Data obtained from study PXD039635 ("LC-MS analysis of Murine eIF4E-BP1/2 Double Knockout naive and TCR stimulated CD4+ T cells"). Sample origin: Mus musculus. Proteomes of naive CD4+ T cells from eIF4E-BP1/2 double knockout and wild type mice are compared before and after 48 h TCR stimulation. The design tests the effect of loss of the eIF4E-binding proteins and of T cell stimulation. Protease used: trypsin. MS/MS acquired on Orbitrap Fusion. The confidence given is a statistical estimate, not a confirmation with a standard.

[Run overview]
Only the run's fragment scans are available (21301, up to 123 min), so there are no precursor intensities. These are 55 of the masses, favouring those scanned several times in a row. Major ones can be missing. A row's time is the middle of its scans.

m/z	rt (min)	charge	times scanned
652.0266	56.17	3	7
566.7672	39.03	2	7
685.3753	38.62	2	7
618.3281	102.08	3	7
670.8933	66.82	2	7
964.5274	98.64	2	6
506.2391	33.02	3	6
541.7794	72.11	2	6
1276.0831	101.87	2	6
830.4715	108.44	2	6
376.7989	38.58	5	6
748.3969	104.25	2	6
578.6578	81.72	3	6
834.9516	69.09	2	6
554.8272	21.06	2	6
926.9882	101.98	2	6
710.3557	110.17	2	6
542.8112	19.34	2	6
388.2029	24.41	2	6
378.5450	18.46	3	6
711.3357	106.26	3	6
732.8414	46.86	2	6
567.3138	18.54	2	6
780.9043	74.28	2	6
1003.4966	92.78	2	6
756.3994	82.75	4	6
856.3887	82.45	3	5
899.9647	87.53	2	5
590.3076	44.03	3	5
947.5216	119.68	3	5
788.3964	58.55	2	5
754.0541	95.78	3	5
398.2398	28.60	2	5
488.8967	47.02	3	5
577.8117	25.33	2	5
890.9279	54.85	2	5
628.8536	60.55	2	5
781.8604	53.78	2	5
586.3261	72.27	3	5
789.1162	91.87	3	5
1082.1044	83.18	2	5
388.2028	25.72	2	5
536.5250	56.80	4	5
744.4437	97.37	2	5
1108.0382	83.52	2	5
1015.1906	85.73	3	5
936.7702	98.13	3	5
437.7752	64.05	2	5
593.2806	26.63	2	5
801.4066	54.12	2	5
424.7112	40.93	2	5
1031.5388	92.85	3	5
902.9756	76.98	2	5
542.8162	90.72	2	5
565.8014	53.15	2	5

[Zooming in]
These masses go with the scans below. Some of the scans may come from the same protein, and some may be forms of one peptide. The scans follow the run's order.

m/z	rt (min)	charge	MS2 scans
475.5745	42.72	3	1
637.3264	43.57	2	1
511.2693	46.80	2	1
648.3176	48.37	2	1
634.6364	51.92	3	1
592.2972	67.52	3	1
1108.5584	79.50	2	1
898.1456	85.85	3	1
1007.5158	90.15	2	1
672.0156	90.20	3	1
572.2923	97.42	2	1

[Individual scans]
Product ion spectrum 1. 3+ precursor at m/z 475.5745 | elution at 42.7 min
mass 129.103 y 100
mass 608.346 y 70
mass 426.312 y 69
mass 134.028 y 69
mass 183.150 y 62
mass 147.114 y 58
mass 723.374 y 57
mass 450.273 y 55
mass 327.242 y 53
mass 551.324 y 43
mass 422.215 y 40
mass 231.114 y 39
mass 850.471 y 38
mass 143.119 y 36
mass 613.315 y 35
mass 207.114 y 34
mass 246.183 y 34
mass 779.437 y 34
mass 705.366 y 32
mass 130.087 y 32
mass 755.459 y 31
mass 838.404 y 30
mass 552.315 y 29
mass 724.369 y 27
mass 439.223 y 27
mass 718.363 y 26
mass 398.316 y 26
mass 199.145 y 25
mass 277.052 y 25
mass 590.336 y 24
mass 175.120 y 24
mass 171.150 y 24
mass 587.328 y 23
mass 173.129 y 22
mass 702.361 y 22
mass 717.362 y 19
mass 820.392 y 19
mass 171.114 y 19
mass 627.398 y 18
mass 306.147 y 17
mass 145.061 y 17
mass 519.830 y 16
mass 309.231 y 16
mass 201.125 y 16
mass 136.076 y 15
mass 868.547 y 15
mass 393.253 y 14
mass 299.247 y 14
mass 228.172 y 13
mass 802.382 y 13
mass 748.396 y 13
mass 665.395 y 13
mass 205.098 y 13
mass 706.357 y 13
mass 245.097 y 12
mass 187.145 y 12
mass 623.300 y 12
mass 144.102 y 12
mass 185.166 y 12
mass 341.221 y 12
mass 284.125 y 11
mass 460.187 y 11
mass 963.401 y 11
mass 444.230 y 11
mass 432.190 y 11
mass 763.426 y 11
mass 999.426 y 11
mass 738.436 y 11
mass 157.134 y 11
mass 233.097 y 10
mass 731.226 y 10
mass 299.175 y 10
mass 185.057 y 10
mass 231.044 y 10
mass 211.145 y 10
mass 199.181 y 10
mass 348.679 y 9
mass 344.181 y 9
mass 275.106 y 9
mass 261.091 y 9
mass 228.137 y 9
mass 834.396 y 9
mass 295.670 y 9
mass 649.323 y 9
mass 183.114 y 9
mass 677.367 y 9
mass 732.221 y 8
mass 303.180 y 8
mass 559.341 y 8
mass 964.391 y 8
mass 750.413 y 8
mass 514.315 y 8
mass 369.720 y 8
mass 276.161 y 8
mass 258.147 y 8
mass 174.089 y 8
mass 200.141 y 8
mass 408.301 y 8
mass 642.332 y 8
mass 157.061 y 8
Top candidate: KVVVC(cm)DN(deam)GTGFVK
Conf.: very strong, 99%
Fragment assignments: y1 (147.11) | y2 (246.18) | y3 (393.25) | y4 (450.27) | y5 (551.32) | y5(2+) (276.16) | y6 (608.35) | y7 (723.37) | y8 (838.40) | y9 (999.43) | b2 (228.17) | b3 (327.24) | b4 (426.31) | b5 (587.33) | b6 (702.36) | y1-H2O (129.10) | y1-NH3 (130.09) | y6-H2O (590.34) | y6-H2O(2+) (295.67) | y7-H2O (705.37) | y7-NH3 (706.36) | y8-H2O (820.39) | b2-NH3 (211.15) | b3-H2O (309.23) | b4-H2O (408.30) | a3 (299.25) | a4 (398.32) | internal TGF (306.15)

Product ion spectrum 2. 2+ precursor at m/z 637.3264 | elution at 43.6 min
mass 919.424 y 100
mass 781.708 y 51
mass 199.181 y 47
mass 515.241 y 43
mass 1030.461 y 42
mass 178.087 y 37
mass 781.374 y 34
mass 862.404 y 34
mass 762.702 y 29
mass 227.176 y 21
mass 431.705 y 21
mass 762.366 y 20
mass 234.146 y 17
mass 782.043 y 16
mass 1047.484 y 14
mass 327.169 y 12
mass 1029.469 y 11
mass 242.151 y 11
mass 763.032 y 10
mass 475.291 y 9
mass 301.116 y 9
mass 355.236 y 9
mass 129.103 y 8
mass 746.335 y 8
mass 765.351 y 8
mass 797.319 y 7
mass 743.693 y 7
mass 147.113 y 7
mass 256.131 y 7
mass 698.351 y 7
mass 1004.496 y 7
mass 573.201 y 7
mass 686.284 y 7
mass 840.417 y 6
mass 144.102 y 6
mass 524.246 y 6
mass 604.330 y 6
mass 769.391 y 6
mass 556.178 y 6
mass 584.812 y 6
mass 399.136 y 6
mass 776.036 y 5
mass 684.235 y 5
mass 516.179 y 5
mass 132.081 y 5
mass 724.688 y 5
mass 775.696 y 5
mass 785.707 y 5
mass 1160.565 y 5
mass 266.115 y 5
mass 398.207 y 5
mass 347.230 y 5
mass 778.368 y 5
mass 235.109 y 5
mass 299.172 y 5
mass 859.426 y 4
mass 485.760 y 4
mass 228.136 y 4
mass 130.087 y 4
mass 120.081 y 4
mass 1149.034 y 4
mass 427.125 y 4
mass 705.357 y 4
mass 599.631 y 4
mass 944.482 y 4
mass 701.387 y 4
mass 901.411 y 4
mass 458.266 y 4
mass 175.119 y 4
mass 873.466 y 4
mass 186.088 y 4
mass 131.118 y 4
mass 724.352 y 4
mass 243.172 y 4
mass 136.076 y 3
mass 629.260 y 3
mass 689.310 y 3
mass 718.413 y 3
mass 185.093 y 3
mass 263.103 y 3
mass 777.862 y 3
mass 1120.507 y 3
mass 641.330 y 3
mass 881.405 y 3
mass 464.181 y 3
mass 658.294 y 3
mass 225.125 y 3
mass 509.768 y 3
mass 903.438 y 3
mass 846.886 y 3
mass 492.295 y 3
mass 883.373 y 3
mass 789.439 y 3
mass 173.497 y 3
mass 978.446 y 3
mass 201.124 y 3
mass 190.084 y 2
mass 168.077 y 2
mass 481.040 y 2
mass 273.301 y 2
Top candidate: ILQGPC(cm)EQISK
Conf.: very strong, 99%
Fragment assignments: y1 (147.11) | y2 (234.15) | y3 (347.23) | y4 (475.29) | y5 (604.33) | y6 (765.35) | y7 (862.40) | y7(2+) (431.71) | y8 (919.42) | y9 (1047.48) | y9(2+) (524.25) | y10 (1160.57) | b2 (227.18) | b3 (355.24) | y1-H2O (129.10) | y1-NH3 (130.09) | y4-NH3 (458.27) | y8-H2O (901.41) | y9-H2O (1029.47) | y9-NH3 (1030.46) | y9-H2O(2+) (515.24) | a2 (199.18) | internal QG (186.09) | internal IS (201.12) | internal LQ (242.15) | internal LQG (299.17) | internal PC(cm)EQ (516.18) | internal PC(cm)EQI (629.26)

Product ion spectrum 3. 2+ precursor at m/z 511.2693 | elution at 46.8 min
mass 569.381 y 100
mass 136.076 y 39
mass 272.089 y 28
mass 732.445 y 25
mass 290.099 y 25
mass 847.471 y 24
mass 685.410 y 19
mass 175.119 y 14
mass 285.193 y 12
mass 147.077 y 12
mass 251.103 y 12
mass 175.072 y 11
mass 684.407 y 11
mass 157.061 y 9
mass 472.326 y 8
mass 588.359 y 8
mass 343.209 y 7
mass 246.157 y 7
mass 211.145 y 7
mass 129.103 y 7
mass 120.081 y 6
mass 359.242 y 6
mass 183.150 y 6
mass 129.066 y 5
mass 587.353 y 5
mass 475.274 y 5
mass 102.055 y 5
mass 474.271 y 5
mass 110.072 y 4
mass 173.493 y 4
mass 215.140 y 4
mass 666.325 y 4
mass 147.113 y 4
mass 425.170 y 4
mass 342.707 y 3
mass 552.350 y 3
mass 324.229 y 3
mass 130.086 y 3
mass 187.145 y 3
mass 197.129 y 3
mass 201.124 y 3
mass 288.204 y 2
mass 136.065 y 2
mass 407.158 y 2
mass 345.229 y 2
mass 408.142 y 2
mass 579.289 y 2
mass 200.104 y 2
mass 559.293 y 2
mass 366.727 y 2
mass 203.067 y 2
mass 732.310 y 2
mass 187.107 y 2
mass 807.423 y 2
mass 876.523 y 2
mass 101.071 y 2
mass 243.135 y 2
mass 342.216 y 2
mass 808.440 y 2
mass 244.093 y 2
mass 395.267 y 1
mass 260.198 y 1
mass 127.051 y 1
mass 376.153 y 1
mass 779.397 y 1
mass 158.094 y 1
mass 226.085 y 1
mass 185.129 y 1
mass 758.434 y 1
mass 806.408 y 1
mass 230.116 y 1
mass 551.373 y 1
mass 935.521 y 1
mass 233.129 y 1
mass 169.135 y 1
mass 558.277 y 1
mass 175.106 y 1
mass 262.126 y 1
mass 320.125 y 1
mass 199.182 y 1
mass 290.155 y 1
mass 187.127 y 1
Top candidate: SSDYPLIAR
Conf.: very strong, 99%
Fragment assignments: y1 (175.12) | y2 (246.16) | y3 (359.24) | y4 (472.33) | y5 (569.38) | y5(2+) (285.19) | y6 (732.45) | y6(2+) (366.73) | y7 (847.47) | b2 (175.07) | b3 (290.10) | y1-NH3 (158.09) | y3-NH3 (342.22) | y5-NH3 (552.35) | b2-H2O (157.06) | b3-H2O (272.09) | a2 (147.08) | internal PL-CO (183.15) | internal IA (185.13) | internal SD (203.07) | internal PL (211.15) | internal PLI (324.23) | internal DYP (376.15) | internal PLIA (395.27) | imm Y (136.08)

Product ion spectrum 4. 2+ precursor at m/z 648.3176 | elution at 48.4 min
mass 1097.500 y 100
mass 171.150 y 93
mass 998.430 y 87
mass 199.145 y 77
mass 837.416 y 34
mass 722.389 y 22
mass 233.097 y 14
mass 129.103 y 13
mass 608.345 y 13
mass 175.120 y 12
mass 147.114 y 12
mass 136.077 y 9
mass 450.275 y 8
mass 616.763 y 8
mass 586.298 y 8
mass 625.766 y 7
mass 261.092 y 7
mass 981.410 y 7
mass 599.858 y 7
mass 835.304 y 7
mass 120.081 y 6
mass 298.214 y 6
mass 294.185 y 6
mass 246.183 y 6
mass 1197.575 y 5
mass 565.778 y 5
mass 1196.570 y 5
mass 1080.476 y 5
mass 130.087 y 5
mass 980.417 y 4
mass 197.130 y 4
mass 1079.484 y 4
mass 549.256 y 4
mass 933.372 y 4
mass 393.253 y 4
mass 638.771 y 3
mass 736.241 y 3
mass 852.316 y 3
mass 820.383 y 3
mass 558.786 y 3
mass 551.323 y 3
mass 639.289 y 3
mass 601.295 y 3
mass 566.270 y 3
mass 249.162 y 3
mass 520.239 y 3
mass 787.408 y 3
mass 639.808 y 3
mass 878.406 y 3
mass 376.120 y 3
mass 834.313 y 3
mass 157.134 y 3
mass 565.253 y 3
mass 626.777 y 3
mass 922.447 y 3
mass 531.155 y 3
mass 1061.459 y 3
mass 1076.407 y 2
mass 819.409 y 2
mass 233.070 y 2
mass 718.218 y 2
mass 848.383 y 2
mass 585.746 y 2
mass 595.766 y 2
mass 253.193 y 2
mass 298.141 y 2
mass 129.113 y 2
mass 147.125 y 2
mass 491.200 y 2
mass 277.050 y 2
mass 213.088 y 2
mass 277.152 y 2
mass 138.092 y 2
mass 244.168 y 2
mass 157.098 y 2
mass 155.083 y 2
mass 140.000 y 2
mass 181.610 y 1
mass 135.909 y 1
Relative to scan 1, this peptide measures about 129.08 Da lighter. Recurring here: that scan's y1, y2, y3, y4, y5 and y6.
Top candidate: VVVC(cm)DNGTGFVK
Conf.: very strong, 99%
Fragment assignments: y1 (147.11) | y2 (246.18) | y3 (393.25) | y4 (450.28) | y5 (551.32) | y6 (608.35) | y7 (722.39) | y8 (837.42) | y9 (998.43) | y10 (1097.50) | y10(2+) (549.26) | y11 (1196.57) | b2 (199.15) | b3 (298.21) | y1-H2O (129.10) | y1-NH3 (130.09) | y8-H2O (819.41) | y8-NH3 (820.38) | y9-H2O (980.42) | y9-NH3 (981.41) | y10-H2O (1079.48) | y10-NH3 (1080.48) | a2 (171.15) | parent-NH3(2+) (639.81) | internal VC(cm)-CO (233.10) | internal VC(cm) (261.09) | internal C(cm)D (277.05) | internal VC(cm)D (376.12) | imm F (120.08) | y11+i (1197.58)

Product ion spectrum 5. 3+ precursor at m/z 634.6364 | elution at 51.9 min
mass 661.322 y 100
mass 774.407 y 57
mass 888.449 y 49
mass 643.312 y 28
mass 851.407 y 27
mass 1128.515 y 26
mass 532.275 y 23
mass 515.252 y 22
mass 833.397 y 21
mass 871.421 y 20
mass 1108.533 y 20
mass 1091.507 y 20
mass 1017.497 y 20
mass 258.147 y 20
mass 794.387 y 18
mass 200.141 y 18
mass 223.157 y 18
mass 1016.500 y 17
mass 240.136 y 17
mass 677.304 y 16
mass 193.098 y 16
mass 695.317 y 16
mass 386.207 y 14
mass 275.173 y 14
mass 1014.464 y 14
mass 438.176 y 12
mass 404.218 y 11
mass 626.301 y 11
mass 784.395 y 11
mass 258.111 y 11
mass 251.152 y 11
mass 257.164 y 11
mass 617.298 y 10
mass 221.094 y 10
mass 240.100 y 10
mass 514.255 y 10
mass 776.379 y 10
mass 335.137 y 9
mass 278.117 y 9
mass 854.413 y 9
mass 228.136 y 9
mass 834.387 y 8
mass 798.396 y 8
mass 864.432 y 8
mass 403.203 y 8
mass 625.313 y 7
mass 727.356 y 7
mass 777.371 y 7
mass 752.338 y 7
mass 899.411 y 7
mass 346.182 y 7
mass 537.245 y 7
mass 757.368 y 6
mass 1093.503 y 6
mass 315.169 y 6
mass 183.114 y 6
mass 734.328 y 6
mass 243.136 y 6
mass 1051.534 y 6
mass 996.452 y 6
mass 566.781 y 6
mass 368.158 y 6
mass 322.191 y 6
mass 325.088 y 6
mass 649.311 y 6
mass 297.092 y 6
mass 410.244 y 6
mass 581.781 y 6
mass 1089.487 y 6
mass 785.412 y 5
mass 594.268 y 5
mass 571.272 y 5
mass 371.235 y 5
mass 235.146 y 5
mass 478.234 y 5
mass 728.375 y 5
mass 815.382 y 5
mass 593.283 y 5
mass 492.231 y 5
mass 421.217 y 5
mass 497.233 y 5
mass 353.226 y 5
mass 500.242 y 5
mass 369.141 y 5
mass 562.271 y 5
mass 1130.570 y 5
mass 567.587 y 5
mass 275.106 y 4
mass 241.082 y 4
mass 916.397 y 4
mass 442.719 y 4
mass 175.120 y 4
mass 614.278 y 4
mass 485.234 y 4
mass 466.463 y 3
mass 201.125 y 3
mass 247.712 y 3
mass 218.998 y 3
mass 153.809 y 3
Top candidate: EKLC(cm)YVGYNIEQEQK
Conf.: very strong, 99%
Fragment assignments: y2 (275.17) | y3 (404.22) | y4 (532.28) | y5 (661.32) | y6 (774.41) | y7 (888.45) | y9 (1108.53) | b2 (258.15) | b3 (371.24) | b5 (695.32) | b6 (794.39) | b7 (851.41) | b8 (1014.46) | b9 (1128.52) | y2-H2O (257.16) | y3-H2O (386.21) | y4-NH3 (515.25) | y5-H2O (643.31) | y6-NH3 (757.37) | y7-NH3 (871.42) | y9-NH3 (1091.51) | b2-H2O (240.14) | b3-H2O (353.23) | b4-NH3(2+) (258.11) | b5-H2O (677.30) | b6-H2O (776.38) | b7-H2O (833.40) | b7-NH3 (834.39) | b8-H2O (996.45) | internal GY-CO (193.10) | internal NI-CO (200.14) | internal GY (221.09) | internal NI (228.14) | internal IE (243.14) | internal YN (278.12) | internal C(cm)Y-CO (297.09) | internal C(cm)Y (325.09) | internal GYN (335.14) | internal KLC(cm) (403.20) | internal LC(cm)Y (438.18) | internal IEQE (500.24) | internal LC(cm)YV (537.25)

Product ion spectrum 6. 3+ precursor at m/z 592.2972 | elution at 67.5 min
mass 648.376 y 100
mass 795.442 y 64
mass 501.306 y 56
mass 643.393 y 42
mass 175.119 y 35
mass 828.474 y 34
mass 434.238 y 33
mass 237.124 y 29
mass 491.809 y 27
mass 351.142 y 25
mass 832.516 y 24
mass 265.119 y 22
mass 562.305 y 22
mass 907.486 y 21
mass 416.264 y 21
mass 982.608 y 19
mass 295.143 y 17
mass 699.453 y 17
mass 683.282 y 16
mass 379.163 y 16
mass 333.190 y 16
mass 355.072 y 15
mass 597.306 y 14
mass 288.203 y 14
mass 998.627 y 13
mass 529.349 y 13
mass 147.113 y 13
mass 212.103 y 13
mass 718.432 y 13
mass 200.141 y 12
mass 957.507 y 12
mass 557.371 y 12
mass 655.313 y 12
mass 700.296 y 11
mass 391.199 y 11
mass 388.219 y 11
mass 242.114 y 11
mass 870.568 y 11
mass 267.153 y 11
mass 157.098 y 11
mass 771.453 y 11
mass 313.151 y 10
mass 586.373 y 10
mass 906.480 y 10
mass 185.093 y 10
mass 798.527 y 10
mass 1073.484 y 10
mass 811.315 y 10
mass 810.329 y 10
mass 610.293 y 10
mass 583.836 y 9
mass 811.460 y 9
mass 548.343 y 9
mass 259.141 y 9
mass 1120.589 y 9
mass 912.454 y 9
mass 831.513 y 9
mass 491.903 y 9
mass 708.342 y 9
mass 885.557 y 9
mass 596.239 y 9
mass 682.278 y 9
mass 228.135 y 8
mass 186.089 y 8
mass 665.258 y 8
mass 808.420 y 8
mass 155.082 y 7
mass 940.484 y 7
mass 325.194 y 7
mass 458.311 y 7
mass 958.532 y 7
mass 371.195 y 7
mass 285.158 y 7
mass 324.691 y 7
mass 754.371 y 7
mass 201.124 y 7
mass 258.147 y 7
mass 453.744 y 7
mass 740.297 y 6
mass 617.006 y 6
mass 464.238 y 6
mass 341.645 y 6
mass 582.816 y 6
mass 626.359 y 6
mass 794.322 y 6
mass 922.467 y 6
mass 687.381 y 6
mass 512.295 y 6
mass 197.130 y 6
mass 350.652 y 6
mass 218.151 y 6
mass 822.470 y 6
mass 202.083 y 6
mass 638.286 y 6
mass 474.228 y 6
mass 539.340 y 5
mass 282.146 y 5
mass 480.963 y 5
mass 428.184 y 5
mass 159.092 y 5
Top candidate: TYNLYYEGQNLQLR
Conf.: very strong, 99%
Fragment assignments: y1 (175.12) | y2 (288.20) | y3 (416.26) | y4 (529.35) | y5 (643.39) | y6 (771.45) | y7 (828.47) | y8 (957.51) | y9 (1120.59) | b2 (265.12) | b3 (379.16) | b5 (655.31) | y5-NH3 (626.36) | y8-NH3 (940.48) | b5-NH3 (638.29) | a2 (237.12) | internal YNL (391.20)

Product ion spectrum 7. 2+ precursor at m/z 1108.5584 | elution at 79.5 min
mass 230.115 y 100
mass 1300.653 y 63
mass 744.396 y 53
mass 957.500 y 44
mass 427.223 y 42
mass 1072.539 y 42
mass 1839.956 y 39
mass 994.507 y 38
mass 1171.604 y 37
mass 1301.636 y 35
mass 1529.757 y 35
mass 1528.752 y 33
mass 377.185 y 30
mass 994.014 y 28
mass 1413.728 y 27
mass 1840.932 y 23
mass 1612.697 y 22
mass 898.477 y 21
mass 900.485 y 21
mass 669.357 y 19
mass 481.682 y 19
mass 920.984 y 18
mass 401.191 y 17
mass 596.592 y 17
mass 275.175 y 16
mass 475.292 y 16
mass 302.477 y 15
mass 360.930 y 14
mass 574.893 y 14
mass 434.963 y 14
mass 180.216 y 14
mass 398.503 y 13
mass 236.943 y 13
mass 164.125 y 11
Top candidate: TQFPTLDIEVDGGVGPDTVQK
Conf.: very strong, 99%
Fragment assignments: y2 (275.18) | y4 (475.29) | y7 (744.40) | y9 (900.49) | y10 (957.50) | y11 (1072.54) | y12 (1171.60) | y13 (1300.65) | y14 (1413.73) | y15 (1528.75) | y18 (1839.96) | y19(2+) (994.01) | b2 (230.12) | b3 (377.19) | b15 (1529.76) | y6-H2O (669.36) | b8-H2O (898.48) | internal PTLD (427.22) | y19(2+)+i (994.51)

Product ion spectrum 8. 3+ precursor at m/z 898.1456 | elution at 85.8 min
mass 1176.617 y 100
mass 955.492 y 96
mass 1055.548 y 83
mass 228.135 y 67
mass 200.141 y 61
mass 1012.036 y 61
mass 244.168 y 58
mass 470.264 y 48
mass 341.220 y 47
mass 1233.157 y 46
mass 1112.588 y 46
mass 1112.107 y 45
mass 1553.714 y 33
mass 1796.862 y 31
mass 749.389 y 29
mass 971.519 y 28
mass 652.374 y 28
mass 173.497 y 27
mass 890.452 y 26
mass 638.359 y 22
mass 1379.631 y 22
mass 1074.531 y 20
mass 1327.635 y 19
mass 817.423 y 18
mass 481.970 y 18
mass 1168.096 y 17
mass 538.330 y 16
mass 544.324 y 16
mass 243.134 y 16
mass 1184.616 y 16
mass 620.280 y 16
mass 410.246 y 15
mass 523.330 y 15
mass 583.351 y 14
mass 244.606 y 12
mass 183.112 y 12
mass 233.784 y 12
Top candidate: NLIELSLLPSDTGRPDVFSPAPEPK
Conf.: very strong, 99%
Fragment assignments: y2 (244.17) | y6 (638.36) | y9 (971.52) | y14(2+) (749.39) | y18(2+) (955.49) | y19(2+) (1012.04) | y20(2+) (1055.55) | y22(2+) (1176.62) | y23(2+) (1233.16) | b2 (228.14) | b3 (341.22) | b4 (470.26) | b5 (583.35) | b21(2+) (1112.11) | y22-NH3(2+) (1168.10) | b6-H2O (652.37) | a2 (200.14) | internal IE (243.13)

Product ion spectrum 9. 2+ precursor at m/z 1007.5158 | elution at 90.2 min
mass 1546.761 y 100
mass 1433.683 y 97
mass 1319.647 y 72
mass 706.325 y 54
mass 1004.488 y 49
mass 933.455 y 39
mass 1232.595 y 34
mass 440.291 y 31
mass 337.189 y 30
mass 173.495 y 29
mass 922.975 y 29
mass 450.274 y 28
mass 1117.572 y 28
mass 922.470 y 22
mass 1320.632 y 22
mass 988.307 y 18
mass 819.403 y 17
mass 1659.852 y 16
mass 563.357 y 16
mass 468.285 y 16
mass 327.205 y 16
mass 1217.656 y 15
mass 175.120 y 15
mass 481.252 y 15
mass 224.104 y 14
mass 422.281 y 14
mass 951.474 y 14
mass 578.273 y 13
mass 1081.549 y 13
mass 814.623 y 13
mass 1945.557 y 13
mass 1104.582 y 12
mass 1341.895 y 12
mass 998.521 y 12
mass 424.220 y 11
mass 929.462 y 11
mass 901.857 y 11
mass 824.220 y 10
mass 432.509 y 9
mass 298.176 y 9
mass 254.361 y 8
Top candidate: IGPSILNSDLANLGAEC(cm)LR
Conf.: very strong, 99%
Fragment assignments: y1 (175.12) | y4 (578.27) | y6 (706.33) | y7 (819.40) | y8 (933.46) | y9 (1004.49) | y10 (1117.57) | y11 (1232.60) | y12 (1319.65) | y13 (1433.68) | y14 (1546.76) | y15 (1659.85) | y17(2+) (922.47) | b5 (468.29) | b4-H2O (337.19) | b5-H2O (450.27) | b6-H2O (563.36) | a5 (440.29) | parent-H2O(2+) (998.52) | internal PSI (298.18) | y17(2+)+i (922.98)

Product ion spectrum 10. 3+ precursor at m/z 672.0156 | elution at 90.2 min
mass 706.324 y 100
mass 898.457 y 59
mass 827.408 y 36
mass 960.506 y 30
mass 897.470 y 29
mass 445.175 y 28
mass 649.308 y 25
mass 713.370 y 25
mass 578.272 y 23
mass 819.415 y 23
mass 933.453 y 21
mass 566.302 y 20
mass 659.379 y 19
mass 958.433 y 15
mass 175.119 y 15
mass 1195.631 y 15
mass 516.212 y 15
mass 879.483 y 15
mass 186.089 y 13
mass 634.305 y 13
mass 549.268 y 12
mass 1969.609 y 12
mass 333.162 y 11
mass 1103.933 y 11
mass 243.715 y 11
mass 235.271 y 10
The same neutral mass as scan 9, in a different charge state and at about the same time. The peaks in common include that scan's y1, y4, y6, y7 and y8.
Top candidate: IGPSILNSDLANLGAEC(cm)LR
Conf.: strong, 90%
Fragment assignments: y1 (175.12) | y4 (578.27) | y5 (649.31) | y6 (706.32) | y7 (819.42) | y8 (933.45) | b9 (897.47) | b12 (1195.63) | internal AN (186.09)

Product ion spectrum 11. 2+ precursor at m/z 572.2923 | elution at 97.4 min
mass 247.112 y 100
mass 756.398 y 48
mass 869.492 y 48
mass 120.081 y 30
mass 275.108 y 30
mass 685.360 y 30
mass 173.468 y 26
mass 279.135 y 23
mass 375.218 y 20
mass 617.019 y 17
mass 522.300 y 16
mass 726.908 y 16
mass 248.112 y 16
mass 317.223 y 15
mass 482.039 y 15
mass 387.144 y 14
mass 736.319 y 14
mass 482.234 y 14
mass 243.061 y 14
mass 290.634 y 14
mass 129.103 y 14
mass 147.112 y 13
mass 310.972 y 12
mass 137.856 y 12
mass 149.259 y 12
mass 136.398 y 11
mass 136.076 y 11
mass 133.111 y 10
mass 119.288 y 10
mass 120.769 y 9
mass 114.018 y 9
Top candidate: C(cm)LLAYFLDK
Conf.: very strong, 99%
Fragment assignments: y1 (147.11) | y3 (375.22) | y4 (522.30) | y5 (685.36) | y6 (756.40) | y7 (869.49) | b2 (275.11) | y1-H2O (129.10) | a2 (247.11) | imm F (120.08) | imm Y (136.08)

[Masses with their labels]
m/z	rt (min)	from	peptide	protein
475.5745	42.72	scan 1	KVVVC(cm)DN(deam)GTGFVK	Actr2
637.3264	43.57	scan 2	ILQGPC(cm)EQISK	Rassf2
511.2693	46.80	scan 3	SSDYPLIAR	Rassf2
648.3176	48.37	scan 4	VVVC(cm)DNGTGFVK	Actr2
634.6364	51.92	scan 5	EKLC(cm)YVGYNIEQEQK	Actr2
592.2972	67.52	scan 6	TYNLYYEGQNLQLR	Rassf2
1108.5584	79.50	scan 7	TQFPTLDIEVDGGVGPDTVQK	Rpe
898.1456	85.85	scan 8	NLIELSLLPSDTGRPDVFSPAPEPK	Pdcd11
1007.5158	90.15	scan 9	IGPSILNSDLANLGAEC(cm)LR	Rpe
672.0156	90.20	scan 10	IGPSILNSDLANLGAEC(cm)LR	Rpe
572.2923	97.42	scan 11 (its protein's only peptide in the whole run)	C(cm)LLAYFLDK	Pfkfb1 (or a close relative) (rests on one peptide)

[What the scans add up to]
- Scans 1, 4 and 5: 3 peptides of Actin-related protein 2 (Actr2, P61161). These scans cover residues 7-19 and 218-232 of its 394 residues.
- Scans 2, 3 and 6: 3 peptides of Ras association domain-containing protein 2 (Rassf2, Q8BMS9). These scans cover residues 29-42 and 237-256 of its 326 residues.
- Scans 7, 9 and 10: 2 peptides of Ribulose-phosphate 3-epimerase (Rpe, Q8VEE0). These scans cover residues 7-25 and 165-185 of its 228 residues.